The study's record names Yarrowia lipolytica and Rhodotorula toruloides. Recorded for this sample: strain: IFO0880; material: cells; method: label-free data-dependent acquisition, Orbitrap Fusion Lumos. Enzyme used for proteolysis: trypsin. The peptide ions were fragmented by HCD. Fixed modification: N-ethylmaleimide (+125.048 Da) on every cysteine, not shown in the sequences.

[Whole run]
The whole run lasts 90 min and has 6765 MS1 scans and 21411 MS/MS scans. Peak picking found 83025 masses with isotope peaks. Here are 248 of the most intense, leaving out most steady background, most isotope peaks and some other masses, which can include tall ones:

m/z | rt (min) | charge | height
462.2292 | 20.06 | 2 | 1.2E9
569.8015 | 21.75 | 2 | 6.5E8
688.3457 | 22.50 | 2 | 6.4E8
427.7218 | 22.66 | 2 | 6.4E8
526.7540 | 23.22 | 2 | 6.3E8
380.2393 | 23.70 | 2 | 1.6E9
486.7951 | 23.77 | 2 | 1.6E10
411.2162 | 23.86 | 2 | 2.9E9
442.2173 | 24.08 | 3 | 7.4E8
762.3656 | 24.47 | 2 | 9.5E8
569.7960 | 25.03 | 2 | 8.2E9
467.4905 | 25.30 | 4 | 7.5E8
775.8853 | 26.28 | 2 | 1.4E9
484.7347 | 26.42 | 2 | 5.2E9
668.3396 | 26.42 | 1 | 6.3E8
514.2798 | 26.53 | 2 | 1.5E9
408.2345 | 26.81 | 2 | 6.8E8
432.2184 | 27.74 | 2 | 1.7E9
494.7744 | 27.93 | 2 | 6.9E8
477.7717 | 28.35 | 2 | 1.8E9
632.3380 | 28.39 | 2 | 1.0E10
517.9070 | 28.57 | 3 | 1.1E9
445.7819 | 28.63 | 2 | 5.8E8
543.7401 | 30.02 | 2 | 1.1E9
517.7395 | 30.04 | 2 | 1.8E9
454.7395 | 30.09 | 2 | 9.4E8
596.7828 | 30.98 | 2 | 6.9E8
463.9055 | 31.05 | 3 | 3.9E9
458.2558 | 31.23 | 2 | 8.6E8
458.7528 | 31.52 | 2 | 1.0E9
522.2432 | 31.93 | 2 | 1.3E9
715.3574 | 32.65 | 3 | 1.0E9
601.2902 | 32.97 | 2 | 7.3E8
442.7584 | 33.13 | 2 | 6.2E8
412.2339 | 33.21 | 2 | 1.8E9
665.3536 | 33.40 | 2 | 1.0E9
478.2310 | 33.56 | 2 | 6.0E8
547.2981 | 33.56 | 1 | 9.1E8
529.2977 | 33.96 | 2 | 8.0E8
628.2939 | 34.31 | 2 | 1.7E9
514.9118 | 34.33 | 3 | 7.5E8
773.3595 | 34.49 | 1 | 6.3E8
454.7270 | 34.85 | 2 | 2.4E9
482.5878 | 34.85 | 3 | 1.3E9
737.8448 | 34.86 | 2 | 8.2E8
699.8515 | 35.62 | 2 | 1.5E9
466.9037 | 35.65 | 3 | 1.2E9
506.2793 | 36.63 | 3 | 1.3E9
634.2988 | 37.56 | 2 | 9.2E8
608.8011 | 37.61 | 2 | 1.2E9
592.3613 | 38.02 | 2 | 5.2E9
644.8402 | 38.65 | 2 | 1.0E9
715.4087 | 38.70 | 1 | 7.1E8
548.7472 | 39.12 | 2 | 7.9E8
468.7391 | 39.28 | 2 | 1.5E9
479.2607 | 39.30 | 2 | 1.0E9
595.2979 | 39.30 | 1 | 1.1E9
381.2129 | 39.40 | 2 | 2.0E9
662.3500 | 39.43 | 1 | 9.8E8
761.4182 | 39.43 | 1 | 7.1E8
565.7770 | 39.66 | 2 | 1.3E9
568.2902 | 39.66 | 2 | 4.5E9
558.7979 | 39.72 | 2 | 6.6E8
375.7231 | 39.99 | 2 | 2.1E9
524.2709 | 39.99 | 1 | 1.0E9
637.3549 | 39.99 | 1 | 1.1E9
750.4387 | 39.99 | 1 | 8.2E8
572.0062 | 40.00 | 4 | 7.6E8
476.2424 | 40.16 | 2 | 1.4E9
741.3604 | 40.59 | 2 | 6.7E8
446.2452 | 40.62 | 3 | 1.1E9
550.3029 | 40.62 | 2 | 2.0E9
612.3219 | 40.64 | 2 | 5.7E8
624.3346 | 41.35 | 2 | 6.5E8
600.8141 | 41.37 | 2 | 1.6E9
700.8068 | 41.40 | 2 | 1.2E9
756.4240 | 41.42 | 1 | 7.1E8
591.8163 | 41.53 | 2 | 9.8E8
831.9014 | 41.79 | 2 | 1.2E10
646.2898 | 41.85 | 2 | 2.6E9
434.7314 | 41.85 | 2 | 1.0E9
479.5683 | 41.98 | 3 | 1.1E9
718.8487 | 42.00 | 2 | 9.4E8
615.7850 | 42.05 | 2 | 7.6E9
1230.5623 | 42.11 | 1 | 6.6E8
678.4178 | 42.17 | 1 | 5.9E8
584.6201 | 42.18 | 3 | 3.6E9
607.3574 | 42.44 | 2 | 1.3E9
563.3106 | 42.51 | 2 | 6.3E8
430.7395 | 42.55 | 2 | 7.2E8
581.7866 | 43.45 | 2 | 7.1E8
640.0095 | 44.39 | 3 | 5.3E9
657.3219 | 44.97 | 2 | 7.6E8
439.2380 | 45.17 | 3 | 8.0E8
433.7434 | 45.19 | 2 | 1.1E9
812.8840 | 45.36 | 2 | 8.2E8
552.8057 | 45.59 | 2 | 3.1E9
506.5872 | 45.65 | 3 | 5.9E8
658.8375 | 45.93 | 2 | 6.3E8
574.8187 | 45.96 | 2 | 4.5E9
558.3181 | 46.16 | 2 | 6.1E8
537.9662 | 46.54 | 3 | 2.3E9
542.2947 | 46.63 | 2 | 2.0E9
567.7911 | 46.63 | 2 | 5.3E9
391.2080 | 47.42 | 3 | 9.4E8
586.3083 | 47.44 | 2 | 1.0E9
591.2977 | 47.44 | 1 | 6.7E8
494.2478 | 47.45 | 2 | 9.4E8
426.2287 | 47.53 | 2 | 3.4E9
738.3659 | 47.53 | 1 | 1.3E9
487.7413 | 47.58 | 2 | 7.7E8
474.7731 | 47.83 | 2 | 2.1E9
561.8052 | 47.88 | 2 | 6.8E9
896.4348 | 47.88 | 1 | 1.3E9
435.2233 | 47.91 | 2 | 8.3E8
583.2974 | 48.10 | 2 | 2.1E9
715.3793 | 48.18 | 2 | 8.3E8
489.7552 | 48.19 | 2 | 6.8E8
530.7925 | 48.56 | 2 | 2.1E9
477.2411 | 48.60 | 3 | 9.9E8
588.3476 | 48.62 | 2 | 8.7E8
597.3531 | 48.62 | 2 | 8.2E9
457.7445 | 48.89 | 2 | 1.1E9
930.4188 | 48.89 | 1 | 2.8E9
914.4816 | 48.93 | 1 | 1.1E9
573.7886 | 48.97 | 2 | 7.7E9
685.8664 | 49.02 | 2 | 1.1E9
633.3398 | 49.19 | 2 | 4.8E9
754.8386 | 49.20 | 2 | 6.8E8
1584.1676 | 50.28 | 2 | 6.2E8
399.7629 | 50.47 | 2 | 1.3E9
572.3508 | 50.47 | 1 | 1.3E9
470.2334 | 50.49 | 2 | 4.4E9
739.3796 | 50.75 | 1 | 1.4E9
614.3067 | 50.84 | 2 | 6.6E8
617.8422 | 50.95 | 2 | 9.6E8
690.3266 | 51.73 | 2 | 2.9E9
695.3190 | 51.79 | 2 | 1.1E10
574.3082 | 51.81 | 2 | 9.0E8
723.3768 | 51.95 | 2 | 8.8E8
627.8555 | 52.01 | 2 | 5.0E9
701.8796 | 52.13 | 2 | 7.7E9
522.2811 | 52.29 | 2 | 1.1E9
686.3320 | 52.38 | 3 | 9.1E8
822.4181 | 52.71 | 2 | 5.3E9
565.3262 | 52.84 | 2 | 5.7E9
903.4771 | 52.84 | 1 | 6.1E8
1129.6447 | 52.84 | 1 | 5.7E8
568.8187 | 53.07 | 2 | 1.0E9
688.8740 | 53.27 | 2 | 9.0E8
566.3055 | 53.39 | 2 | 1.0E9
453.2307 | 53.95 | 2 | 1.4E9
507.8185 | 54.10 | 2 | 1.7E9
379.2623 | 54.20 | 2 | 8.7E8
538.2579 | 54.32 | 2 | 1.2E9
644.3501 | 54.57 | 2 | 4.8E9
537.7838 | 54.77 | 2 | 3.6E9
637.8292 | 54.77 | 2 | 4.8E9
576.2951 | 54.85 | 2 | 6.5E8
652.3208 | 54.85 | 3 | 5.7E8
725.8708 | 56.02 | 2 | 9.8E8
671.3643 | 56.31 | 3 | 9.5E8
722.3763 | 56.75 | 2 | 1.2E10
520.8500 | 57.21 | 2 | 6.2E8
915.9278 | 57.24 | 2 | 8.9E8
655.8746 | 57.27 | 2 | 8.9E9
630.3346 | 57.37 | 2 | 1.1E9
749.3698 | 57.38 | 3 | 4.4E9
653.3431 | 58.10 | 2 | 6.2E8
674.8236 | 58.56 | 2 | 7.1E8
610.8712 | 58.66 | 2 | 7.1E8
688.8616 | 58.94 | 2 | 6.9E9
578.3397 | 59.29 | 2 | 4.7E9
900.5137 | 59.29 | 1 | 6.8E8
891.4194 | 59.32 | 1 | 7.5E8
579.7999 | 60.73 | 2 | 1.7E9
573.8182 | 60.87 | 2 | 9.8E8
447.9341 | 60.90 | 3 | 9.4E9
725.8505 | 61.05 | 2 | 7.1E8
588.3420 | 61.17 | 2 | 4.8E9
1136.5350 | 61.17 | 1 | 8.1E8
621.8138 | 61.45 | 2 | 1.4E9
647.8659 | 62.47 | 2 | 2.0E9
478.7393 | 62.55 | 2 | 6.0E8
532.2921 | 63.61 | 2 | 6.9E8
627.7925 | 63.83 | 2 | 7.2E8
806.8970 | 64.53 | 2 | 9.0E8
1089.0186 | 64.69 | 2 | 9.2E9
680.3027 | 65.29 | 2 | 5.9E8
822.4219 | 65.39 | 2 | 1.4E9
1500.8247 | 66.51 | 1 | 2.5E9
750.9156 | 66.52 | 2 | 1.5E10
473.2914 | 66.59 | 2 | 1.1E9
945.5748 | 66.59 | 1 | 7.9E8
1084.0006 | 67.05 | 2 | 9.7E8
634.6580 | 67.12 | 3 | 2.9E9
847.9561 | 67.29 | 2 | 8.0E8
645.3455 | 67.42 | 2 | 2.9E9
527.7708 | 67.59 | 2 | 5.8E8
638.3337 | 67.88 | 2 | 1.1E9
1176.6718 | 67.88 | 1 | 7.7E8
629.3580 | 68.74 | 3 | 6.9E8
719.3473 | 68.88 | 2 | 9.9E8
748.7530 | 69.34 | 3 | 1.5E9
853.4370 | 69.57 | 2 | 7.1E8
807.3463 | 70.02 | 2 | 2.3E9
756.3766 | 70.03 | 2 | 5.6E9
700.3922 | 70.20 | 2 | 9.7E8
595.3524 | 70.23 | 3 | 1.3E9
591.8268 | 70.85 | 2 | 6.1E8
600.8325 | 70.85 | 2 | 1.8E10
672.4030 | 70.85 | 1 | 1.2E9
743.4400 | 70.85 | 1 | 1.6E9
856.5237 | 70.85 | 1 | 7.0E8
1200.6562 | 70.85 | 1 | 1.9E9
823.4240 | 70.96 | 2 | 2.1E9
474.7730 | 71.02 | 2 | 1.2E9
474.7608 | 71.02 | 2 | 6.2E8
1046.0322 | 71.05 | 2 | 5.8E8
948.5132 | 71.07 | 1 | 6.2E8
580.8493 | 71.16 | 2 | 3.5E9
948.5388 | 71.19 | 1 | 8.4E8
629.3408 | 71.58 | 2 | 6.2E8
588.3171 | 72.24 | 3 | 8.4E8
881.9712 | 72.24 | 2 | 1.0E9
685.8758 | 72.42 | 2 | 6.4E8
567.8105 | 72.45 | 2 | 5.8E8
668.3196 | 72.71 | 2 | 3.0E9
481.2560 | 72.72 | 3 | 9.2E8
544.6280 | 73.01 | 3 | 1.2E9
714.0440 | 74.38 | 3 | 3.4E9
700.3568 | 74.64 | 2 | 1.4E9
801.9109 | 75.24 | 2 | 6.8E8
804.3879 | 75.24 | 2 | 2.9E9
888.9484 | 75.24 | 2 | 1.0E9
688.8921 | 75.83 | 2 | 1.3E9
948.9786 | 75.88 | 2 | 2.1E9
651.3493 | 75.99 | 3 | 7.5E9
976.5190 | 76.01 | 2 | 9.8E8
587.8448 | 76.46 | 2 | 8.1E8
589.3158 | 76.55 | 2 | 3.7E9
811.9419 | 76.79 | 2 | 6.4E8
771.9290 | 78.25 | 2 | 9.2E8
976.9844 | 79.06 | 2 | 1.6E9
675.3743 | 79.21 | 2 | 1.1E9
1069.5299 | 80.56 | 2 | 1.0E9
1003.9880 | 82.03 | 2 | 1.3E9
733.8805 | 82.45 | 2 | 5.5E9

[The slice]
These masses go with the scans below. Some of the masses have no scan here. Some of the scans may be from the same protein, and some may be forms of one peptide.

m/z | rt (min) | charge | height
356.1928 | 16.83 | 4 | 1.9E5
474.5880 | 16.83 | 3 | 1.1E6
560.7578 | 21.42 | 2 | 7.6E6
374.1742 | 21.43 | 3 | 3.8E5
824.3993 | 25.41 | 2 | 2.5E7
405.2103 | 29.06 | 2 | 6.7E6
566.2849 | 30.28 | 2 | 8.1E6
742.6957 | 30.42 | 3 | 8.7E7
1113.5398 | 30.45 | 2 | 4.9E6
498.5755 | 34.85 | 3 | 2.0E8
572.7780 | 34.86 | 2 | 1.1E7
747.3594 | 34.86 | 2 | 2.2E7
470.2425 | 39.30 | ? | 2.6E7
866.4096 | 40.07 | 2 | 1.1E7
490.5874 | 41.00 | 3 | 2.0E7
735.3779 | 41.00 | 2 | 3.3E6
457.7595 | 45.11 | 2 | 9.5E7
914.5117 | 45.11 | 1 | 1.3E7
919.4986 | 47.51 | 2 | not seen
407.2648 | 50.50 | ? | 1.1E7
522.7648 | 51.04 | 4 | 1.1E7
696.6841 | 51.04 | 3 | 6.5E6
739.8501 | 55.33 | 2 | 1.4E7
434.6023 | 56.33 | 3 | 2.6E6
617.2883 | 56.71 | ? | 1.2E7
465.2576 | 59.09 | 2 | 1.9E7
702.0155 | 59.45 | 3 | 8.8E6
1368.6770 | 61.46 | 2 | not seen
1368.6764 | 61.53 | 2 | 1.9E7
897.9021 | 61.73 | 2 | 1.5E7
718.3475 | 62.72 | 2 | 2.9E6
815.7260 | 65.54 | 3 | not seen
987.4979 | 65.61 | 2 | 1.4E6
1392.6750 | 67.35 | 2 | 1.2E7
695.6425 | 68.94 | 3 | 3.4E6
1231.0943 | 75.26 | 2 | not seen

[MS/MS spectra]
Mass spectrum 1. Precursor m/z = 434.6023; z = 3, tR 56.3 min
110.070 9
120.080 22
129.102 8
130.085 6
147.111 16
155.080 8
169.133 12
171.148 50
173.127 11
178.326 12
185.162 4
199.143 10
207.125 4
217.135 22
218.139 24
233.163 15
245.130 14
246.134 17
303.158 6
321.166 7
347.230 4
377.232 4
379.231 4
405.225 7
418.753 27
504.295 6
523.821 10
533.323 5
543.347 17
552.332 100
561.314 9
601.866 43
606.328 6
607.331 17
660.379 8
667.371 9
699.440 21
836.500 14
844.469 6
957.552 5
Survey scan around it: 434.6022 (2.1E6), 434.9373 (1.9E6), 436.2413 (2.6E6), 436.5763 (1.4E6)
First choice: VVGPLHGVPVSLK
Probability: 0.99
Explained peaks: 110.070 is immonium H | 129.102 is y(1)-18 | 130.085 is y(1)-17 | 147.111 is y(1) | 155.080 is internal GP | 171.148 is a(2) | 199.143 is b(2) | 347.230 is y(3) | 405.225 is internal GPLH | 418.753 is y(8)(2+) | 504.295 is internal PLHGV | 523.821 is y(10)(2+) | 543.347 is y(5) | 552.332 is y(11)(2+) | 601.866 is y(12)(2+) | 660.379 is b(7) | 699.440 is y(7) | 836.500 is y(8)

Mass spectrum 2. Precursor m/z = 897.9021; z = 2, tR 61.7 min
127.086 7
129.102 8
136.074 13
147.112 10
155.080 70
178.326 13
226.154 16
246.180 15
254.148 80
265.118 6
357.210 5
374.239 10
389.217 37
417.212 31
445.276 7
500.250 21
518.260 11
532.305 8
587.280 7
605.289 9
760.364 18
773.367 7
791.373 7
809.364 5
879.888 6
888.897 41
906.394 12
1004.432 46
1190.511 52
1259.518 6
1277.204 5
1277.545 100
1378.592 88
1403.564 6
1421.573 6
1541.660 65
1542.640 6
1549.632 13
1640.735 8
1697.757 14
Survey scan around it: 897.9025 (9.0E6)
First choice: PGVYTSWDECSAQVK
Probability: 0.99
Explained peaks: 127.086 is a(2) | 129.102 is y(1)-18 | 136.074 is immonium Y | 147.112 is y(1) | 155.080 is b(2) | 226.154 is a(3) | 246.180 is y(2) | 254.148 is b(3) | 265.118 is internal YT | 357.210 is y(3)-17 | 374.239 is y(3) | 389.217 is a(4) | 417.212 is b(4) | 445.276 is y(4) | 500.250 is b(5)-18 | 518.260 is b(5) | 532.305 is y(5) | 587.280 is b(6)-18 | 605.289 is b(6) | 760.364 is y(6) | 773.367 is b(7)-18 | 791.373 is b(7) | 888.897 is prec-18(2+) | 906.394 is b(8) | 1004.432 is y(8) | 1190.511 is y(9) | 1259.518 is y(10)-18 | 1277.545 is y(10) | 1378.592 is y(11) | 1403.564 is b(12)-18 | 1421.573 is b(12) | 1541.660 is y(12) | 1549.632 is b(13) | 1640.735 is y(13) | 1697.757 is y(14)

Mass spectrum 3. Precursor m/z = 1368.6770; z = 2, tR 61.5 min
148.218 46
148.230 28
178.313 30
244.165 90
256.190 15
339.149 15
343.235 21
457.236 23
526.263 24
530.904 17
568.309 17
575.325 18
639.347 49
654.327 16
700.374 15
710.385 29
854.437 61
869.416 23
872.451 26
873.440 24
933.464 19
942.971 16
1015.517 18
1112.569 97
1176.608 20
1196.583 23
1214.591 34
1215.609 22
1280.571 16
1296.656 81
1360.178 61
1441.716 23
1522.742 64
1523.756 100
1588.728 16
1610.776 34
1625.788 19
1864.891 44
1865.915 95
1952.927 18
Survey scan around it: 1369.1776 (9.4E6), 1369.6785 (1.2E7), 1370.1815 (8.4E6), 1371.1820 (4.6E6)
First choice: GASGLASIAGSPSASPEPSPPSGAQTMVPK
Probability: 0.90
Explained peaks: 244.165 is y(2) | 343.235 is y(3) | 457.236 is b(6) | 526.263 is b(7)-18 | 575.325 is y(5) | 639.347 is b(8)-18 | 710.385 is b(9)-18 | 854.437 is b(11)-18 | 872.451 is b(11) | 1015.517 is y(10) | 1112.569 is y(11) | 1196.583 is b(15)-18 | 1214.591 is b(15) | 1296.656 is y(13) | 1360.178 is prec-17(2+) | 1522.742 is y(15) | 1523.756 is y(15) iso1 | 1864.891 is y(19)

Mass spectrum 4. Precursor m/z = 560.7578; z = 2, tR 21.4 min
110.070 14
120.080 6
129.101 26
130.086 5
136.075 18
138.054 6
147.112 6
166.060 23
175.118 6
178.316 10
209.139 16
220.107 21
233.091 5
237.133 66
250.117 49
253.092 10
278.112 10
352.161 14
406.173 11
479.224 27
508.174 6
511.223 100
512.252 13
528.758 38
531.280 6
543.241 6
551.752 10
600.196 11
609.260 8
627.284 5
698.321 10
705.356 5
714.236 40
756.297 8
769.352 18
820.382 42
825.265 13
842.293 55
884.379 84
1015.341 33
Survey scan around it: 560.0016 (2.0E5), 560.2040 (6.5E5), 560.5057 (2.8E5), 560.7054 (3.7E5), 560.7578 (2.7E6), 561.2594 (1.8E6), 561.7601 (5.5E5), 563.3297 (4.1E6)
First choice: VHDAADM(ox)FAK
Probability: 0.99
Explained peaks: 110.070 is immonium H | 120.080 is immonium F | 129.101 is y(1)-18 | 130.086 is y(1)-17 | 147.112 is y(1) | 209.139 is a(2) | 237.133 is b(2) | 253.092 is internal HD | 352.161 is b(3) | 479.224 is y(9)-64(2+) | 511.223 is y(9)(2+) | 512.252 is y(4) | 528.758 is prec-64(2+) | 551.752 is prec-18(2+) | 609.260 is b(6) | 627.284 is y(5) | 698.321 is y(6) | 705.356 is y(7)-64 | 756.297 is b(7) | 769.352 is y(7) | 820.382 is y(8)-64 | 884.379 is y(8)

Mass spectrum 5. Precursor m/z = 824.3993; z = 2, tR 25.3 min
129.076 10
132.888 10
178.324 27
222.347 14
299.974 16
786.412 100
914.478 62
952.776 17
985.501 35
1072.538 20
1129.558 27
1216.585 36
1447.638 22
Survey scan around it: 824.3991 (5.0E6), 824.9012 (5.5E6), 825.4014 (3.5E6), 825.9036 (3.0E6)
First choice: SLSGSSGSAGAPSAATSPR
Probability: 0.90
Explained peaks: 786.412 is y(8) | 914.478 is y(10) | 985.501 is y(11) | 1072.538 is y(12) | 1129.558 is y(13) | 1216.585 is y(14)

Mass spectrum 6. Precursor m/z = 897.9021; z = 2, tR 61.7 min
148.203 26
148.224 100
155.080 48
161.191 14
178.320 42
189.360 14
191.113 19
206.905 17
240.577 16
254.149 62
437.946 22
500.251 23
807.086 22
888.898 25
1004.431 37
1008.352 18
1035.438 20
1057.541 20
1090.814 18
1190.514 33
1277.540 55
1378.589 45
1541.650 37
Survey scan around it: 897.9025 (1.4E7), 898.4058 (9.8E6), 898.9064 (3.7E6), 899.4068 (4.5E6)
First choice: PGVYTSWDDCSAQIK
Probability: 0.75
Could also be: PGVYTSWDECSAQVK, probability 0.15
More than one peptide fits the precursor and some of the fragments.
Explained peaks (top candidate): 155.080 is b(2) | 254.149 is b(3) | 500.251 is b(5)-18 | 888.898 is prec-18(2+) | 1004.431 is y(8) | 1190.514 is y(9) | 1277.540 is y(10) | 1378.589 is y(11) | 1541.650 is y(12)

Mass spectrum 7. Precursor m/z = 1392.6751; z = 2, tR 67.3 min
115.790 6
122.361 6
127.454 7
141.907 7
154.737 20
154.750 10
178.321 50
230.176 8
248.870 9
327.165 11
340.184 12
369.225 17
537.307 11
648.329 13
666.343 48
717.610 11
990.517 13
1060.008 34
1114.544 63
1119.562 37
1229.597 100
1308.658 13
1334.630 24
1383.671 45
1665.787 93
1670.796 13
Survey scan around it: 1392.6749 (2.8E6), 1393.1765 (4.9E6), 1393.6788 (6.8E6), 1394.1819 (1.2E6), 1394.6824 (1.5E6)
First choice: APGTPLEPINEPSFGYPTGQSSTSPPR
Probability: 0.90
Explained peaks: 327.165 is b(4) | 340.184 is internal PLE | 369.225 is y(3) | 537.307 is b(6) | 648.329 is b(7)-18 | 666.343 is b(7) | 990.517 is b(10) | 1060.008 is y(20)(2+) | 1114.544 is y(11) | 1119.562 is b(11) | 1229.597 is y(23)(2+) | 1334.630 is y(13) | 1383.671 is prec-18(2+) | 1665.787 is y(16) | 1670.796 is b(16)

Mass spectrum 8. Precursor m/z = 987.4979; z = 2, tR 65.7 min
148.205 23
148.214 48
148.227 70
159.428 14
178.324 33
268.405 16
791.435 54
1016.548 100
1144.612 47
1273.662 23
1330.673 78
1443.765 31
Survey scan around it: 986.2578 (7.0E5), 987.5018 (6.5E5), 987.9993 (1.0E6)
First choice: SLGN(deam)SALGEQPQPGTFLTR
Probability: 0.90
Explained peaks: 791.435 is y(7) | 1016.548 is y(9) | 1144.612 is y(10) | 1273.662 is y(11) | 1330.673 is y(12) | 1443.765 is y(13)

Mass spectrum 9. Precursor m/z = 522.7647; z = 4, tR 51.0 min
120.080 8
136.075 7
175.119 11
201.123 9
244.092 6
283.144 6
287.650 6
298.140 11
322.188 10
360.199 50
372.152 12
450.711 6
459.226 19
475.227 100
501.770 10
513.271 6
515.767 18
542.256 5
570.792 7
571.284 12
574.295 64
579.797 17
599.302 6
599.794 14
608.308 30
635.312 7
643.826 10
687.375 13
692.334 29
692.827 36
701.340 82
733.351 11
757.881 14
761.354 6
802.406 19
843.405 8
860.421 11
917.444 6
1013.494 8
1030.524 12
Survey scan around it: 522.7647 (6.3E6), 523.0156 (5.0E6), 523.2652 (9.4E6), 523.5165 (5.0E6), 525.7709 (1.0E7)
First choice: QNHMHIVGIQGADLVDGQR
Probability: 0.99
Explained peaks: 175.119 is y(1) | 244.092 is internal GAD | 287.650 is y(5)(2+) | 360.199 is y(3) | 372.152 is internal QGAD | 450.711 is b(8)-17(2+) | 459.226 is b(8)(2+) | 475.227 is y(4) | 515.767 is b(9)(2+) | 570.792 is b(10)-18(2+) | 571.284 is b(10)-17(2+) | 574.295 is y(5) | 579.797 is b(10)(2+) | 599.302 is b(11)-18(2+) | 599.794 is b(11)-17(2+) | 608.308 is b(11)(2+) | 635.312 is b(12)-17(2+) | 643.826 is b(12)(2+) | 687.375 is y(6) | 692.334 is b(13)-18(2+) | 692.827 is b(13)-17(2+) | 701.340 is b(13)(2+) | 757.881 is b(14)(2+) | 761.354 is b(6) | 802.406 is y(7) | 860.421 is b(7) | 917.444 is b(8) | 1013.494 is b(9)-17 | 1030.524 is b(9)

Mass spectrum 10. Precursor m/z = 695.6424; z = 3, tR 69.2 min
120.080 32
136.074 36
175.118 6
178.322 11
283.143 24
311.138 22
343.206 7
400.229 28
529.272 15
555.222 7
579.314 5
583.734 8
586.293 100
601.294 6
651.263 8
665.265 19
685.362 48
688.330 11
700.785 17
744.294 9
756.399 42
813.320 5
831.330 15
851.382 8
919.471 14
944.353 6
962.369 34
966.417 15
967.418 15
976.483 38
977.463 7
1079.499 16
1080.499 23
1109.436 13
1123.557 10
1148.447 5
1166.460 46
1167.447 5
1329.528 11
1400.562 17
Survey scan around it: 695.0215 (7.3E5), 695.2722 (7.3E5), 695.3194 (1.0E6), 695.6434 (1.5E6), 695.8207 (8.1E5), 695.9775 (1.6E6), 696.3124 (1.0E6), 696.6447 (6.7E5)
First choice: ERDPMDSMFGYAVGEGPAR
Probability: 0.99
Explained peaks: 120.080 is immonium F | 136.074 is immonium Y | 175.118 is y(1) | 343.206 is y(3) | 400.229 is y(4) | 529.272 is y(5) | 555.222 is b(9)(2+) | 583.734 is b(10)(2+) | 586.293 is y(6) | 665.265 is b(11)(2+) | 685.362 is y(7) | 700.785 is b(12)(2+) | 744.294 is b(6) | 756.399 is y(8) | 813.320 is b(7)-18 | 831.330 is b(7) | 944.353 is b(8)-18 | 962.369 is b(8) | 976.483 is y(10) | 1109.436 is b(9) | 1123.557 is y(11) | 1148.447 is b(10)-18 | 1166.460 is b(10) | 1329.528 is b(11) | 1400.562 is b(12)

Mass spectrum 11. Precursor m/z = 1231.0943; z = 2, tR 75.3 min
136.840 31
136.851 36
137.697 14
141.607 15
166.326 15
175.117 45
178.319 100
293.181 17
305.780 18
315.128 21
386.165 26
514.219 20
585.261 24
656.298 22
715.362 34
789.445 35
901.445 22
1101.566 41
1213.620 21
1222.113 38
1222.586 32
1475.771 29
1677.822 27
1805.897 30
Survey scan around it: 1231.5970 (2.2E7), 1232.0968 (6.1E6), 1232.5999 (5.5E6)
First choice: (ac)-ASNAQAAQTTSSSLSLWFQQHR
Probability: 0.90
Explained peaks: 175.117 is y(1) | 315.128 is b(3) | 386.165 is b(4) | 514.219 is b(5) | 585.261 is b(6) | 656.298 is b(7) | 715.362 is y(5) | 901.445 is y(6) | 1101.566 is y(8) | 1222.113 is prec-18(2+) | 1222.586 is prec-17(2+) | 1677.822 is y(14) | 1805.897 is y(15)

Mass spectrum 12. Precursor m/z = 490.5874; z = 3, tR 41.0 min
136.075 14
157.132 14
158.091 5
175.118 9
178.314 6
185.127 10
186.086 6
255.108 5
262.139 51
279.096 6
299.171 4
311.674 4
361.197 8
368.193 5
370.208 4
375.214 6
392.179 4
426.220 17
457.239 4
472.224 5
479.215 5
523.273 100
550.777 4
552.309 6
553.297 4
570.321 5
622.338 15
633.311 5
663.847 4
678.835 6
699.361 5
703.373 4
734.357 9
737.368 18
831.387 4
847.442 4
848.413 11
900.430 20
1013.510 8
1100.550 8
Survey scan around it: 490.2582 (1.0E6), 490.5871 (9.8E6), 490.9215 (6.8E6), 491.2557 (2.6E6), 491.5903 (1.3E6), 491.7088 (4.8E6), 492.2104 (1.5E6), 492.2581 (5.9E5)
First choice: LANASLYDVPGGHR
Probability: 0.99
Explained peaks: 136.075 is immonium Y | 157.132 is a(2) | 158.091 is y(1)-17 | 175.118 is y(1) | 185.127 is b(2) | 186.086 is internal AN | 262.139 is y(5)(2+) | 279.096 is internal YD | 299.171 is b(3) | 311.674 is y(6)(2+) | 370.208 is b(4) | 392.179 is internal LYD | 426.220 is y(4) | 457.239 is b(5) | 479.215 is internal SLYD | 523.273 is y(5) | 550.777 is y(10)(2+) | 552.309 is b(6)-18 | 553.297 is b(6)-17 | 570.321 is b(6) | 622.338 is y(6) | 678.835 is y(13)(2+) | 737.368 is y(7) | 831.387 is b(8)-17 | 848.413 is b(8) | 900.430 is y(8) | 1013.510 is y(9) | 1100.550 is y(10)

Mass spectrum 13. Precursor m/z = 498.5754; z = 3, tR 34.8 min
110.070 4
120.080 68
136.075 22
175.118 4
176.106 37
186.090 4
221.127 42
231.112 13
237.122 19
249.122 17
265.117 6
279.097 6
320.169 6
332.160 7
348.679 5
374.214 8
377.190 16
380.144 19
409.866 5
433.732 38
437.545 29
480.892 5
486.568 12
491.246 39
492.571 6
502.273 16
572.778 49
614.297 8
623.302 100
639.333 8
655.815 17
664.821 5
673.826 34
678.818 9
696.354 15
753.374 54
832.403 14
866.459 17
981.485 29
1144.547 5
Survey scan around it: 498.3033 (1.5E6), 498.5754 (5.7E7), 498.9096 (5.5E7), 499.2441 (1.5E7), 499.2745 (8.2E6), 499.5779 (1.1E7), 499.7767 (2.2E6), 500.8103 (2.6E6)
First choice: FTTYDLGGHQQAR
Probability: 0.99
Explained peaks: 110.070 is immonium H | 120.080 is immonium F | 136.075 is immonium Y | 175.118 is y(1) | 221.127 is a(2) | 231.112 is b(2)-18 | 237.122 is internal TY-28 | 249.122 is b(2) | 265.117 is internal TY | 279.097 is internal YD | 320.169 is y(5)(2+) | 332.160 is b(3)-18 | 348.679 is y(6)(2+) | 374.214 is y(3) | 377.190 is y(7)(2+) | 380.144 is internal TYD | 433.732 is y(8)(2+) | 491.246 is y(9)(2+) | 492.571 is prec-18(3+) | 502.273 is y(4) | 572.778 is y(10)(2+) | 614.297 is y(11)-18(2+) | 623.302 is y(11)(2+) | 639.333 is y(5) | 664.821 is y(12)-18(2+) | 673.826 is y(12)(2+) | 696.354 is y(6) | 753.374 is y(7) | 866.459 is y(8) | 981.485 is y(9) | 1144.547 is y(10)

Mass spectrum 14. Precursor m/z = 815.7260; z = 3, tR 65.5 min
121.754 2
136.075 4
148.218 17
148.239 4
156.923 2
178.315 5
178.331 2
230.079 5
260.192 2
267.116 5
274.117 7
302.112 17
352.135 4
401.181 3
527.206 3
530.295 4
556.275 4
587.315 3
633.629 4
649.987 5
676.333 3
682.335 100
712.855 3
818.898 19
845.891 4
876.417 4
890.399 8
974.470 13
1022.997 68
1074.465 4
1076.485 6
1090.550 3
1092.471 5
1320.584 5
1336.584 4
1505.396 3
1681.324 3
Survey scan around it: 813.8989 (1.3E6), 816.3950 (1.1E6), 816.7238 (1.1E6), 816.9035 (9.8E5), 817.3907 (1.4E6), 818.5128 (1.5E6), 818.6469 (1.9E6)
First choice: DWVPPVDPDIEREEAEAAAHAK
Probability: 0.90
Explained peaks: 274.117 is a(2) | 302.112 is b(2) | 401.181 is b(3) | 682.335 is y(19)(3+) | 712.855 is y(13)(2+) | 818.898 is y(15)(2+) | 876.417 is y(16)(2+) | 974.470 is y(18)(2+) | 1022.997 is y(19)(2+)

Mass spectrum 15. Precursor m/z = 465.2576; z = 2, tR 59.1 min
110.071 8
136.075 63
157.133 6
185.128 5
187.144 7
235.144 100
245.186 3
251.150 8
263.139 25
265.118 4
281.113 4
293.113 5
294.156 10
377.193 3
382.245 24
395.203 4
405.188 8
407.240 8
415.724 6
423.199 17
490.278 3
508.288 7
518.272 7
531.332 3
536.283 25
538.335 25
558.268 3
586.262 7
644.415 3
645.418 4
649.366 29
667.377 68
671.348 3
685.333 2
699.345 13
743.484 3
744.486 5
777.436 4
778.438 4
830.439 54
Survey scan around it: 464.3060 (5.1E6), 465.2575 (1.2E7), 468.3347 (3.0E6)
First choice: VYEGVHLL
Probability: 0.98
Explained peaks: 110.071 is immonium H | 136.075 is immonium Y | 235.144 is a(2) | 245.186 is y(2) | 251.150 is internal HL | 263.139 is b(2) | 265.118 is internal YE-28 | 293.113 is internal YE | 294.156 is internal GVH | 382.245 is y(3) | 407.240 is internal GVHL | 415.724 is y(7)(2+) | 423.199 is internal EGVH | 538.335 is y(5) | 649.366 is y(6)-18 | 667.377 is y(6) | 685.333 is b(6) | 830.439 is y(7)

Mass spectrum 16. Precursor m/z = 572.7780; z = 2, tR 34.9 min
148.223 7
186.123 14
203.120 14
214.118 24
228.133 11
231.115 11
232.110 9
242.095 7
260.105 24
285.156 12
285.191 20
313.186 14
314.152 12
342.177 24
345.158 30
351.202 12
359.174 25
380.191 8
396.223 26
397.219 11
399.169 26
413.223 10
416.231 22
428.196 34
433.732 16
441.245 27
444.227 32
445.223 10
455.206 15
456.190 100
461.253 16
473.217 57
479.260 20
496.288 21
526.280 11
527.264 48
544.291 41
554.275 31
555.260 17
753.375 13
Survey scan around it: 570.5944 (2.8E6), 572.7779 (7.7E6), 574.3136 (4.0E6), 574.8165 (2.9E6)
First choice: YDLGGHQQAR
Probability: 0.60
Explained peaks: 433.732 is y(8)(2+) | 753.375 is y(7)

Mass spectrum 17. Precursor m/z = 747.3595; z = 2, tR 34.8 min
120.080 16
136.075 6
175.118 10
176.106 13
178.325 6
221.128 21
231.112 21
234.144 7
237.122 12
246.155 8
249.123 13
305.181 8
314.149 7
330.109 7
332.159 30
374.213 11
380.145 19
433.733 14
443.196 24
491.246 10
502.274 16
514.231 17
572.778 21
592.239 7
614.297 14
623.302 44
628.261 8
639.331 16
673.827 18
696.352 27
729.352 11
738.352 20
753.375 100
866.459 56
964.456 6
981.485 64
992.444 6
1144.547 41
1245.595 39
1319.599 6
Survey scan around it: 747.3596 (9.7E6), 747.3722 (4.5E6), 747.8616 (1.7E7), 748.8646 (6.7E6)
Same neutral mass as scan 13, in a different charge state and at about the same time. Shared peaks include that scan's y(8), y(8)(2+), y(9), y(9)(2+), y(10), y(10)(2+), y(11)(2+) and y(12)(2+).
First choice: FTTYDLGGHQQAR
Probability: 0.99
Explained peaks: 120.080 is immonium F | 136.075 is immonium Y | 175.118 is y(1) | 221.128 is a(2) | 231.112 is b(2)-18 | 246.155 is y(2) | 249.123 is b(2) | 332.159 is b(3)-18 | 374.213 is y(3) | 380.145 is internal TYD | 433.733 is y(8)(2+) | 491.246 is y(9)(2+) | 502.274 is y(4) | 572.778 is y(10)(2+) | 614.297 is y(11)-18(2+) | 623.302 is y(11)(2+) | 628.261 is b(5) | 639.331 is y(5) | 673.827 is y(12)(2+) | 696.352 is y(6) | 738.352 is prec-18(2+) | 753.375 is y(7) | 866.459 is y(8) | 964.456 is y(9)-17 | 981.485 is y(9) | 992.444 is b(9) | 1144.547 is y(10) | 1245.595 is y(11) | 1319.599 is b(12)

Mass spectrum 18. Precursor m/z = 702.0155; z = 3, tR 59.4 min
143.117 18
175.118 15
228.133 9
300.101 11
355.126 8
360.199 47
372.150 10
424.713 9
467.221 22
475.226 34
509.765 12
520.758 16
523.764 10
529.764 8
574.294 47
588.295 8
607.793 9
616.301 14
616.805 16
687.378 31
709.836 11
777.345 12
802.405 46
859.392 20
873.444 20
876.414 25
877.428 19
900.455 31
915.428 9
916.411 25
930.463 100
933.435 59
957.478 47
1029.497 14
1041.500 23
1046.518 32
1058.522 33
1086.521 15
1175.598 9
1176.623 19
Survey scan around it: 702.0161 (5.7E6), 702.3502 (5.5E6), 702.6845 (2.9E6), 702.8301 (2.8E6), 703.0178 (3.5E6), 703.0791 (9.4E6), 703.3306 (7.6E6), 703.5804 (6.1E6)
Against scan 9, the neutral mass is about 15.99 Da heavier. Shared peaks include that scan's y(1), y(3), y(4), y(5), y(6) and y(7). Moved by the same mass, divided by the ion's charge: that scan's b(6) to 777.345, b(7) to 876.414, b(8) to 933.435, b(8)(2+) to 467.221, b(9) to 1046.518.
First choice: QNHM(ox)HIVGIQGADLVDGQR
Probability: 0.99
Explained peaks: 175.118 is y(1) | 360.199 is y(3) | 372.150 is internal QGAD | 467.221 is b(8)(2+) | 475.226 is y(4) | 520.758 is y(10)-18(2+) | 523.764 is b(9)(2+) | 529.764 is y(10)(2+) | 574.294 is y(5) | 607.793 is b(11)-17(2+) | 616.301 is b(11)(2+) | 616.805 is b(11)(2+) iso1 | 687.378 is y(6) | 777.345 is b(6) | 802.405 is y(7) | 859.392 is b(7)-17 | 873.444 is y(8) | 876.414 is b(7) | 915.428 is b(8)-18 | 916.411 is b(8)-17 | 930.463 is y(9) | 933.435 is b(8) | 1029.497 is b(9)-17 | 1041.500 is y(10)-17 | 1046.518 is b(9) | 1058.522 is y(10)

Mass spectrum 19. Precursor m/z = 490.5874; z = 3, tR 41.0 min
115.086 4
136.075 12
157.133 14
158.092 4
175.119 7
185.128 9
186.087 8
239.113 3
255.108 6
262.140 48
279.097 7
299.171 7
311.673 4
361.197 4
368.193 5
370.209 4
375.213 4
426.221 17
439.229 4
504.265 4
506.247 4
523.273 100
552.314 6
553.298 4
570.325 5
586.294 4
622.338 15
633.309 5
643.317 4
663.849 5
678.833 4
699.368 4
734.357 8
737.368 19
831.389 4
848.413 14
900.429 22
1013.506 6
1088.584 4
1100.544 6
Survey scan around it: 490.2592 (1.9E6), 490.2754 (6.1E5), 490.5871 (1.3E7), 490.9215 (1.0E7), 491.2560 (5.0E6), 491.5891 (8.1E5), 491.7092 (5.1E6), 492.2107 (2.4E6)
Same precursor as scan 12 and at about the same time. Shared peaks include scan 12's y(5)(2+), y(6), y(6)(2+), y(7), y(8), y(9), y(10) and y(13)(2+).
First choice: LANASLYDVPGGHR
Probability: 0.99
Explained peaks: 136.075 is immonium Y | 157.133 is a(2) | 158.092 is y(1)-17 | 175.119 is y(1) | 185.128 is b(2) | 186.087 is internal AN | 262.140 is y(5)(2+) | 279.097 is internal YD | 299.171 is b(3) | 311.673 is y(6)(2+) | 370.209 is b(4) | 426.221 is y(4) | 439.229 is b(5)-18 | 506.247 is y(5)-17 | 523.273 is y(5) | 552.314 is b(6)-18 | 553.298 is b(6)-17 | 570.325 is b(6) | 586.294 is y(11)(2+) | 622.338 is y(6) | 643.317 is y(12)(2+) | 678.833 is y(13)(2+) | 737.368 is y(7) | 831.389 is b(8)-17 | 848.413 is b(8) | 900.429 is y(8) | 1013.506 is y(9) | 1100.544 is y(10)

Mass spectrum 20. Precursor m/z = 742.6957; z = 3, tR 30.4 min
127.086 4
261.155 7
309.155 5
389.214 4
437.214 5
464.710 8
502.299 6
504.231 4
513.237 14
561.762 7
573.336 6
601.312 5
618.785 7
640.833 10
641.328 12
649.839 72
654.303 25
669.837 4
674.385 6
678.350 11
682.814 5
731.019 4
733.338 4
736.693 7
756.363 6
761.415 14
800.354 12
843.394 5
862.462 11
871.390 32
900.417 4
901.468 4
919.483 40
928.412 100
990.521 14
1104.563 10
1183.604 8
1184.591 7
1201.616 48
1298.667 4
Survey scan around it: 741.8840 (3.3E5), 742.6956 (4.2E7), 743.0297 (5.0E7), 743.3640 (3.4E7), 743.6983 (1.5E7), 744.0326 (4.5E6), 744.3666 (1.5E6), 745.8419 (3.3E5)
First choice: GDDRPTSAAGPPNAGTSTALQNK
Probability: 0.99
Explained peaks: 261.155 is y(2) | 309.155 is internal PPN | 389.214 is y(3) | 437.214 is internal PPNAG | 464.710 is b(10)(2+) | 502.299 is y(4) | 504.231 is b(11)-18(2+) | 513.237 is b(11)(2+) | 561.762 is b(12)(2+) | 573.336 is y(5) | 601.312 is y(12)(2+) | 618.785 is b(13)(2+) | 640.833 is y(13)-18(2+) | 641.328 is y(13)-17(2+) | 649.839 is y(13)(2+) | 654.303 is b(14)(2+) | 669.837 is y(14)-17(2+) | 674.385 is y(6) | 678.350 is y(14)(2+) | 682.814 is b(15)(2+) | 733.338 is b(16)(2+) | 736.693 is prec-18(3+) | 761.415 is y(7) | 800.354 is b(8) | 843.394 is a(9) | 862.462 is y(8) | 871.390 is b(9) | 900.417 is a(10) | 901.468 is y(9)-18 | 919.483 is y(9) | 928.412 is b(10) | 990.521 is y(10) | 1104.563 is y(11) | 1183.604 is y(12)-18 | 1184.591 is y(12)-17 | 1201.616 is y(12) | 1298.667 is y(13)

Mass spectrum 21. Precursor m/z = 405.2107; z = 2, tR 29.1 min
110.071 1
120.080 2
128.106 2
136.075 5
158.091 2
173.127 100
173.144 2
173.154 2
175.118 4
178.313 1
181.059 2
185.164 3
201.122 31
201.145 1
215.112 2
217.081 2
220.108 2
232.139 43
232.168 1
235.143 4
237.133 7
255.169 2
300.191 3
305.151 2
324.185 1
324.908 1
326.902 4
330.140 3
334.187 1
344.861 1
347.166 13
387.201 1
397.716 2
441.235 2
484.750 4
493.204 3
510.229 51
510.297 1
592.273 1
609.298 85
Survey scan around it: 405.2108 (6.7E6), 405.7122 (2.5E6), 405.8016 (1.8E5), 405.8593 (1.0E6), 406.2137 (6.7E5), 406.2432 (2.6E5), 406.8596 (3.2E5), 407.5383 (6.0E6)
First choice: SLVYDGR
Probability: 0.98
Explained peaks: 136.075 is immonium Y | 158.091 is y(1)-17 | 173.127 is a(2) | 175.118 is y(1) | 201.122 is b(2) | 215.112 is y(2)-17 | 232.139 is y(2) | 300.191 is b(3) | 305.151 is y(5)(2+) | 330.140 is y(3)-17 | 347.166 is y(3) | 493.204 is y(4)-17 | 510.229 is y(4) | 592.273 is y(5)-17 | 609.298 is y(5)

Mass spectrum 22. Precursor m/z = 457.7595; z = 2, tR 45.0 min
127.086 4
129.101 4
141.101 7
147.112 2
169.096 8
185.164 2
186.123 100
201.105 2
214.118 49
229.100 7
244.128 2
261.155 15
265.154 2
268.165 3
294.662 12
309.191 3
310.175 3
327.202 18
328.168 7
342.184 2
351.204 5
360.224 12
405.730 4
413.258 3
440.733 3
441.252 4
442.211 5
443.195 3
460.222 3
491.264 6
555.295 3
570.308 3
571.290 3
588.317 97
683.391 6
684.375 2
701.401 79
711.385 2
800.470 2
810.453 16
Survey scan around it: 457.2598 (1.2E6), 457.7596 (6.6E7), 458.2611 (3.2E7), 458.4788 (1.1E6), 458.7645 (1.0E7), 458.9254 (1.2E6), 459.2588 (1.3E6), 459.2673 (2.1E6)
First choice: NVLPMVNK
Probability: 0.99
Explained peaks: 129.101 is y(1)-18 | 147.112 is y(1) | 186.123 is a(2) | 201.105 is internal PM-28 | 214.118 is b(2) | 229.100 is internal PM | 244.128 is y(2)-17 | 261.155 is y(2) | 294.662 is y(5)(2+) | 309.191 is b(3)-18 | 310.175 is b(3)-17 | 327.202 is b(3) | 328.168 is internal PMV | 342.184 is internal LPM | 351.204 is y(6)(2+) | 360.224 is y(3) | 441.252 is internal VLPM | 442.211 is internal PMVN | 491.264 is y(4) | 555.295 is b(5) | 571.290 is y(5)-17 | 588.317 is y(5) | 684.375 is y(6)-17 | 701.401 is y(6) | 800.470 is y(7)

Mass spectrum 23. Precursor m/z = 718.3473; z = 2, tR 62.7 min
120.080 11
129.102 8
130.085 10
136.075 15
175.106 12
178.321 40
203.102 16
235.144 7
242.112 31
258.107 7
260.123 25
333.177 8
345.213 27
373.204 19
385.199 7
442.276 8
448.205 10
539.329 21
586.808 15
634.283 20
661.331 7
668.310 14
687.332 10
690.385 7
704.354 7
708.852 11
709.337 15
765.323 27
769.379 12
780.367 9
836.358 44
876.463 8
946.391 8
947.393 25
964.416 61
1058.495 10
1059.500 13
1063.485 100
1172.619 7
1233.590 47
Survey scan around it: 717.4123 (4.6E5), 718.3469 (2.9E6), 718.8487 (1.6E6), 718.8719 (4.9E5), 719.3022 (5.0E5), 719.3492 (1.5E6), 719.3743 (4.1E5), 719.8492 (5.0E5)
First choice: TTGIVQAMWDGEK
Probability: 0.99
Explained peaks: 129.102 is y(1)-18 | 130.085 is y(1)-17 | 175.106 is a(2) | 203.102 is b(2) | 242.112 is b(3)-18 | 260.123 is b(3) | 333.177 is y(3) | 345.213 is a(4) | 373.204 is b(4) | 448.205 is y(4) | 634.283 is y(5) | 709.337 is prec-18(2+) | 765.323 is y(6) | 836.358 is y(7) | 947.393 is y(8)-17 | 964.416 is y(8) | 1063.485 is y(9) | 1233.590 is y(11)

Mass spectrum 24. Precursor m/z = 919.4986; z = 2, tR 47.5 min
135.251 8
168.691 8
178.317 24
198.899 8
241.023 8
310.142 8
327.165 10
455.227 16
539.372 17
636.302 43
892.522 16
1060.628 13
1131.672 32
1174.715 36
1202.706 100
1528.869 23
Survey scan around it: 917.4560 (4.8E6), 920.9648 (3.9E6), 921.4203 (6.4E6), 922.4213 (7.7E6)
First choice: VVIARPGAGAPAAAPTGAQY
Probability: 0.90
Explained peaks: 310.142 is y(2) | 327.165 is internal APTG | 455.227 is internal PTGAQ | 539.372 is b(5) | 636.302 is y(6) | 1060.628 is b(12) | 1131.672 is b(13) | 1174.715 is a(14) | 1202.706 is b(14) | 1528.869 is b(18)

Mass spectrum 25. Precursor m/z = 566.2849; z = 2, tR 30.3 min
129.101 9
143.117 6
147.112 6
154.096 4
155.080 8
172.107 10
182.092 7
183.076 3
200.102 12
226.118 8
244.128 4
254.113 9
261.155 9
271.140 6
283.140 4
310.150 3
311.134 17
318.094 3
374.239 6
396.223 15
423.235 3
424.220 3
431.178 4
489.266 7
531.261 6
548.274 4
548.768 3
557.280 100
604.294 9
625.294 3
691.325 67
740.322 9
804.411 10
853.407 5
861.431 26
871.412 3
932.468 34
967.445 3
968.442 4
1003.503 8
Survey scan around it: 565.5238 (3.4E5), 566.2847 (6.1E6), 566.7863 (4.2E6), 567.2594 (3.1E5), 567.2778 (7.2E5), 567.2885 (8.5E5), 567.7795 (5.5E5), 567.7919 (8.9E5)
First choice: QAAGISDDLNK
Probability: 0.99
Explained peaks: 129.101 is y(1)-18 | 147.112 is y(1) | 172.107 is a(2) | 182.092 is b(2)-18 | 183.076 is b(2)-17 | 200.102 is b(2) | 244.128 is y(2)-17 | 254.113 is b(3)-17 | 261.155 is y(2) | 271.140 is b(3) | 310.150 is b(4)-18 | 311.134 is b(4)-17 | 318.094 is internal SDD | 374.239 is y(3) | 423.235 is b(5)-18 | 424.220 is b(5)-17 | 431.178 is internal ISDD | 489.266 is y(4) | 557.280 is prec-18(2+) | 604.294 is y(5) | 625.294 is b(7)-18 | 691.325 is y(6) | 740.322 is b(8)-18 | 804.411 is y(7) | 853.407 is b(9)-18 | 861.431 is y(8) | 871.412 is b(9) | 932.468 is y(9) | 967.445 is b(10)-18 | 968.442 is b(10)-18 iso1 | 1003.503 is y(10)

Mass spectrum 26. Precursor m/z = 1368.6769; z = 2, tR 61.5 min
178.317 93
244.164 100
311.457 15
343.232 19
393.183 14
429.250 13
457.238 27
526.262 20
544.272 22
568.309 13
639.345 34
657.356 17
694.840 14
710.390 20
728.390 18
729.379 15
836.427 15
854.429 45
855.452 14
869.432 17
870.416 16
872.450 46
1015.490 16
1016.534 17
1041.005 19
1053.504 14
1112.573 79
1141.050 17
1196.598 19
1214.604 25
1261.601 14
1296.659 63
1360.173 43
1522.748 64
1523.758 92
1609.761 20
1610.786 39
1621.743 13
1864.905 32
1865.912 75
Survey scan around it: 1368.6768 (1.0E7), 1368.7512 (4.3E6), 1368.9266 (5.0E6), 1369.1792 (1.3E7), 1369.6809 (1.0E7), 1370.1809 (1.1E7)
The same precursor as scan 3 and at about the same time. Shared peaks include scan 3's b(11), b(15), y(2), y(3), y(11), y(13), y(15) and y(19).
First choice: GASGLASIAGSPSASPEPSPPSGAQTMVPK
Probability: 0.90
Explained peaks: 244.164 is y(2) | 343.232 is y(3) | 457.238 is b(6) | 526.262 is b(7)-18 | 544.272 is b(7) | 639.345 is b(8)-18 | 657.356 is b(8) | 710.390 is b(9)-18 | 728.390 is b(9) | 854.429 is b(11)-18 | 872.450 is b(11) | 1112.573 is y(11) | 1196.598 is b(15)-18 | 1214.604 is b(15) | 1296.659 is y(13) | 1360.173 is prec-17(2+) | 1522.748 is y(15) | 1523.758 is y(15) iso1 | 1864.905 is y(19)

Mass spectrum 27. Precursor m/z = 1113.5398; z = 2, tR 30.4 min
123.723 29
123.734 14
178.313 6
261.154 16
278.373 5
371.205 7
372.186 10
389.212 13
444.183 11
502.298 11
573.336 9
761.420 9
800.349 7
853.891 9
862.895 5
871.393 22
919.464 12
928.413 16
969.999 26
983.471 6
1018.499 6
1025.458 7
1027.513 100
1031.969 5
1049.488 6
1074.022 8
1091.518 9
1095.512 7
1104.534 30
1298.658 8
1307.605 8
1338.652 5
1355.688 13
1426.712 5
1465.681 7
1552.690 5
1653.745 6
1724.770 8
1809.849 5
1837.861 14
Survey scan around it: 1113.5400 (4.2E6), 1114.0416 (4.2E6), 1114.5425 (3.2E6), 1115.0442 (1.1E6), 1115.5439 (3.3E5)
The same neutral mass as scan 20, at another charge and at about the same time. Shared peaks include scan 20's b(9), b(10), y(2), y(3), y(4), y(5), y(7) and y(13).
First choice: GDDRPTSAAGPPNAGTSTALQNK
Probability: 0.99
Explained peaks: 261.154 is y(2) | 371.205 is y(3)-18 | 372.186 is y(3)-17 | 389.212 is y(3) | 444.183 is b(4) | 502.298 is y(4) | 573.336 is y(5) | 761.420 is y(7) | 800.349 is b(8) | 853.891 is b(19)-18(2+) | 862.895 is b(19)(2+) | 871.393 is b(9) | 928.413 is b(10) | 969.999 is y(20)(2+) | 983.471 is b(21)(2+) | 1018.499 is y(21)-18(2+) | 1025.458 is b(11) | 1027.513 is y(21)(2+) | 1031.969 is b(22)-17(2+) | 1104.534 is prec-18(2+) | 1298.658 is y(13) | 1307.605 is b(14) | 1338.652 is y(14)-17 | 1355.688 is y(14) | 1426.712 is y(15) | 1465.681 is b(16) | 1552.690 is b(17) | 1653.745 is b(18) | 1724.770 is b(19) | 1837.861 is b(20)

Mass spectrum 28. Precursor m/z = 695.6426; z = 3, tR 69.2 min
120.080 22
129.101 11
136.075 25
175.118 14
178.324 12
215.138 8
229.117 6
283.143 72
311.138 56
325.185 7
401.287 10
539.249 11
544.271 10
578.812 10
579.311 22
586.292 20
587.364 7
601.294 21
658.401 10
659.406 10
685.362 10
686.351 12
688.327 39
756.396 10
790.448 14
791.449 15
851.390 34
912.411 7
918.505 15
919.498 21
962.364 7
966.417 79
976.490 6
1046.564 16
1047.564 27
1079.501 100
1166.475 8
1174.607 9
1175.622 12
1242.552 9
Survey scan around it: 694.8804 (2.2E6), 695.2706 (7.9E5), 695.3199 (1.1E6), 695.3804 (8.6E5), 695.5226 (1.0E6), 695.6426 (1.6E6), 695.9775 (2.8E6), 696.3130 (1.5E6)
Same precursor as scan 10 and at about the same time. Recurring here: that scan's b(8), b(10), y(1), y(6), y(7), y(8) and y(10).
First choice: ERDPMDSMFGYAVGEGPAR
Probability: 0.90
Explained peaks: 120.080 is immonium F | 136.075 is immonium Y | 175.118 is y(1) | 586.292 is y(6) | 685.362 is y(7) | 756.396 is y(8) | 962.364 is b(8) | 976.490 is y(10) | 1166.475 is b(10)

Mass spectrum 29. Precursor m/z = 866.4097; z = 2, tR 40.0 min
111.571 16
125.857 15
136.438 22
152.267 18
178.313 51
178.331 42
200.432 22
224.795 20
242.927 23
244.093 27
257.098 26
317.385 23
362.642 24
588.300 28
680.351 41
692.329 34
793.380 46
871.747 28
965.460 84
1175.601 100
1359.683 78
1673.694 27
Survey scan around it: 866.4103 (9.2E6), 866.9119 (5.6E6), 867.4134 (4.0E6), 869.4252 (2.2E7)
First choice: (ac)-SGADPSPITATSTNSQR
Probability: 0.90
Explained peaks: 244.093 is internal GAD | 588.300 is y(11)(2+) | 680.351 is y(13)(2+) | 692.329 is y(6) | 793.380 is y(7) | 965.460 is y(9) | 1175.601 is y(11) | 1359.683 is y(13)

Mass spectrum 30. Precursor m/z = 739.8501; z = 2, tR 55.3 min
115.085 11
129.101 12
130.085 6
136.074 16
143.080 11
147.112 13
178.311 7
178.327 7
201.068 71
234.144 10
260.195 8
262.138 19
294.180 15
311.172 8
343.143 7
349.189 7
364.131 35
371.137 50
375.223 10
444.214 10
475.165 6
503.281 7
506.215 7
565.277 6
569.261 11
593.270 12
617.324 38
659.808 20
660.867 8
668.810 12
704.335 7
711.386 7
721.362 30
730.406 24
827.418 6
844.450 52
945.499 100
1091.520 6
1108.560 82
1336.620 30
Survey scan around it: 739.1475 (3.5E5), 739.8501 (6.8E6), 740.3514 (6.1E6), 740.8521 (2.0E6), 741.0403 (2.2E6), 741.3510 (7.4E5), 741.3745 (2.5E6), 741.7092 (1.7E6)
First choice: AACYTNLNQLDK
Probability: 0.99
Explained peaks: 115.085 is a(2) | 129.101 is y(1)-18 | 130.085 is y(1)-17 | 136.074 is immonium Y | 143.080 is b(2) | 147.112 is y(1) | 262.138 is y(2) | 343.143 is a(3) | 371.137 is b(3) | 375.223 is y(3) | 503.281 is y(4) | 617.324 is y(5) | 659.808 is y(10)-18(2+) | 668.810 is y(10)(2+) | 704.335 is y(11)(2+) | 730.406 is y(6) | 827.418 is y(7)-17 | 844.450 is y(7) | 945.499 is y(8) | 1108.560 is y(9) | 1336.620 is y(10)

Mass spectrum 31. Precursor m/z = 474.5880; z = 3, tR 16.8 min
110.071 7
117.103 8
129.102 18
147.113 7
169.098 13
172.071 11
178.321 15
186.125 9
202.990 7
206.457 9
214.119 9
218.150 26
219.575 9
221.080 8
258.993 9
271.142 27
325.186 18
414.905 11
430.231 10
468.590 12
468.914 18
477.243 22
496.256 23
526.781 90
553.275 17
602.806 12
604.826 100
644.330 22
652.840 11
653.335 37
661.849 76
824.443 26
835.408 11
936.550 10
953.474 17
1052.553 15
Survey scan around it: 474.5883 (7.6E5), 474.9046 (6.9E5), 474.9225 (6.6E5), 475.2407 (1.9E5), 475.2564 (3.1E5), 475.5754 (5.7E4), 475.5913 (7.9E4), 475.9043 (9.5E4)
First choice: VNGVVETHRPDAK
Probability: 0.99
Explained peaks: 110.071 is immonium H | 129.102 is y(1)-18 | 147.113 is y(1) | 172.071 is internal NG | 186.125 is a(2) | 214.119 is b(2) | 218.150 is y(2) | 271.142 is b(3) | 430.231 is y(4) | 468.590 is prec-18(3+) | 468.914 is prec-17(3+) | 477.243 is y(8)(2+) | 526.781 is y(9)(2+) | 602.806 is b(11)(2+) | 604.826 is y(11)(2+) | 652.840 is y(12)-18(2+) | 653.335 is y(12)-17(2+) | 661.849 is y(12)(2+) | 824.443 is y(7) | 953.474 is y(8) | 1052.553 is y(9)

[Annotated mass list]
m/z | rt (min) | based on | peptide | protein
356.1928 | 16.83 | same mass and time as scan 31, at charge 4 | VNGVVETHRPDAK | 26S proteasome regulatory subunit N7 (A0A511KBA3)
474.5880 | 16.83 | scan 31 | VNGVVETHRPDAK | 26S proteasome regulatory subunit N7 (A0A511KBA3)
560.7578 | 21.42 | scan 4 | VHDAADM(ox)FAK | BY PROTMAP: gi|342321232|gb|EGU13166.1| ADP/ATP carrier receptor [Rhodotorula glutinis ATCC 204091] (A0A0K3CQ54)
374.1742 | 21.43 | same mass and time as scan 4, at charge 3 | VHDAADM(ox)FAK | BY PROTMAP: gi|342321232|gb|EGU13166.1| ADP/ATP carrier receptor [Rhodotorula glutinis ATCC 204091] (A0A0K3CQ54)
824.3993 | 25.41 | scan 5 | SLSGSSGSAGAPSAATSPR | BY PROTMAP: gi|647403442|emb|CDR49556.1| RHTO0S28e00342g1_1 [Rhodosporidium toruloides] (A0A0K3CI09)
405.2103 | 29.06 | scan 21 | SLVYDGR | Fimbrin (A0A0K3CV51)
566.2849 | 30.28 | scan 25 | QAAGISDDLNK | amidase (A0A0K3C979)
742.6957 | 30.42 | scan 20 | GDDRPTSAAGPPNAGTSTALQNK | Ribonuclease H (A0A2T0A7G3)
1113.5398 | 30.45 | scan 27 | GDDRPTSAAGPPNAGTSTALQNK | Ribonuclease H (A0A2T0A7G3)
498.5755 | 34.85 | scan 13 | FTTYDLGGHQQAR | Small COPII coat GTPase SAR1 (A0A511KKG3)
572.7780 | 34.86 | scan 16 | YDLGGHQQAR (uncertain) | Small COPII coat GTPase SAR1 (A0A511KKG3), if the peptide is right
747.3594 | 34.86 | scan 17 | FTTYDLGGHQQAR | Small COPII coat GTPase SAR1 (A0A511KKG3)
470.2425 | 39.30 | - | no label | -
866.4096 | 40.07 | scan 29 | (ac)-SGADPSPITATSTNSQR | BY PROTMAP: gi|647403442|emb|CDR49556.1| RHTO0S28e00342g1_1 [Rhodosporidium toruloides] (A0A0K3CI09)
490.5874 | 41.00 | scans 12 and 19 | LANASLYDVPGGHR | Prohibitin (A0A511KKS8)
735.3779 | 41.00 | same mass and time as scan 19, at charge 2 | LANASLYDVPGGHR | Prohibitin (A0A511KKS8)
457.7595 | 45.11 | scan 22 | NVLPMVNK | BY PROTMAP: gi|342321232|gb|EGU13166.1| ADP/ATP carrier receptor [Rhodotorula glutinis ATCC 204091] (A0A0K3CQ54)
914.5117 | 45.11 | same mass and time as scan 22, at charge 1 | NVLPMVNK | BY PROTMAP: gi|342321232|gb|EGU13166.1| ADP/ATP carrier receptor [Rhodotorula glutinis ATCC 204091] (A0A0K3CQ54)
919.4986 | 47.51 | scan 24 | VVIARPGAGAPAAAPTGAQY | GYF domain-containing protein (A0A0K3CHJ1)
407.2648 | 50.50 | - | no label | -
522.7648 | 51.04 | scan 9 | QNHMHIVGIQGADLVDGQR | Fimbrin (A0A0K3CV51)
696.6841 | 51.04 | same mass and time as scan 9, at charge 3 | QNHMHIVGIQGADLVDGQR | Fimbrin (A0A0K3CV51)
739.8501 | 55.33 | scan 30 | AACYTNLNQLDK | BY PROTMAP: gi|342321232|gb|EGU13166.1| ADP/ATP carrier receptor [Rhodotorula glutinis ATCC 204091] (A0A0K3CQ54)
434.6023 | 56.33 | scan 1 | VVGPLHGVPVSLK | amidase (A0A0K3C979)
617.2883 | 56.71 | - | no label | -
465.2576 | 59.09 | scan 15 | VYEGVHLL | 26S proteasome regulatory subunit N7 (A0A511KBA3)
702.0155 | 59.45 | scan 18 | QNHM(ox)HIVGIQGADLVDGQR | Fimbrin (A0A0K3CV51)
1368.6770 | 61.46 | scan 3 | GASGLASIAGSPSASPEPSPPSGAQTMVPK | BY PROTMAP: gi|647403442|emb|CDR49556.1| RHTO0S28e00342g1_1 [Rhodosporidium toruloides] (A0A0K3CI09)
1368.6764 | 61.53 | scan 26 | GASGLASIAGSPSASPEPSPPSGAQTMVPK | BY PROTMAP: gi|647403442|emb|CDR49556.1| RHTO0S28e00342g1_1 [Rhodosporidium toruloides] (A0A0K3CI09)
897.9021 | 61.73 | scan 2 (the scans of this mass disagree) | PGVYTSWDECSAQVK | Ribonuclease H (A0A2T0A7G3)
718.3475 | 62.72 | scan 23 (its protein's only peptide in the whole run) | TTGIVQAMWDGEK | 5-demethoxyubiquinone hydroxylase, mitochondrial (A0A0K3CIW6) (rests on one peptide)
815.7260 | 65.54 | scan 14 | DWVPPVDPDIEREEAEAAAHAK | GYF domain-containing protein (A0A0K3CHJ1)
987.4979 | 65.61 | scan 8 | SLGN(deam)SALGEQPQPGTFLTR | BY PROTMAP: gi|647403442|emb|CDR49556.1| RHTO0S28e00342g1_1 [Rhodosporidium toruloides] (A0A0K3CI09)
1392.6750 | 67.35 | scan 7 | APGTPLEPINEPSFGYPTGQSSTSPPR | BY PROTMAP: gi|647403442|emb|CDR49556.1| RHTO0S28e00342g1_1 [Rhodosporidium toruloides] (A0A0K3CI09)
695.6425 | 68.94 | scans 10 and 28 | ERDPMDSMFGYAVGEGPAR | BY PROTMAP: gi|647403442|emb|CDR49556.1| RHTO0S28e00342g1_1 [Rhodosporidium toruloides] (A0A0K3CI09)
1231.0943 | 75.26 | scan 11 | (ac)-ASNAQAAQTTSSSLSLWFQQHR | BY PROTMAP: gi|342321232|gb|EGU13166.1| ADP/ATP carrier receptor [Rhodotorula glutinis ATCC 204091] (A0A0K3CQ54)

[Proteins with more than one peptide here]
- Scans 1 and 25: 2 peptides of amidase (FGENESH: predicted gene_2.227, A0A0K3C979). These scans cover residues 32-42 and 111-123 of its 588 residues.
- Scans 2, 20 and 27: 2 peptides of Ribonuclease H (AAT19DRAFT_15433, A0A2T0A7G3). These scans cover residues 18-32 and 54-76 of its 333 residues.
- Scans 3, 5, 7, 8, 10, 26, 28 and 29: 6 peptides of BY PROTMAP: gi|647403442|emb|CDR49556.1| RHTO0S28e00342g1_1 [Rhodosporidium toruloides] (FGENESH: predicted gene_5.247, A0A0K3CI09). These scans cover residues 2-18, 68-86, 210-228, 250-276, 1202-1220 and 1543-1572 of its 1715 residues.
- Scans 4, 11, 22 and 30: 4 peptides of BY PROTMAP: gi|342321232|gb|EGU13166.1| ADP/ATP carrier receptor [Rhodotorula glutinis ATCC 204091] (FGENESH: predicted gene_9.508, A0A0K3CQ54). These scans cover residues 2-23, 157-168, 490-497 and 542-551 of its 837 residues.
- Scans 9, 18 and 21: 2 peptides of Fimbrin (FGENESH: predicted gene_16.53, A0A0K3CV51). These scans cover residues 513-531 and 611-617 of its 672 residues.
- Scans 14 and 24: 2 peptides of GYF domain-containing protein (FGENESH: predicted gene_7.348, A0A0K3CHJ1). These scans cover residues 386-407 and 426-445 of its 503 residues.
- Scans 15 and 31: 2 peptides of 26S proteasome regulatory subunit N7 (Rt10032_c03g1629, A0A511KBA3). These scans cover residues 187-194 and 356-368 of its 394 residues.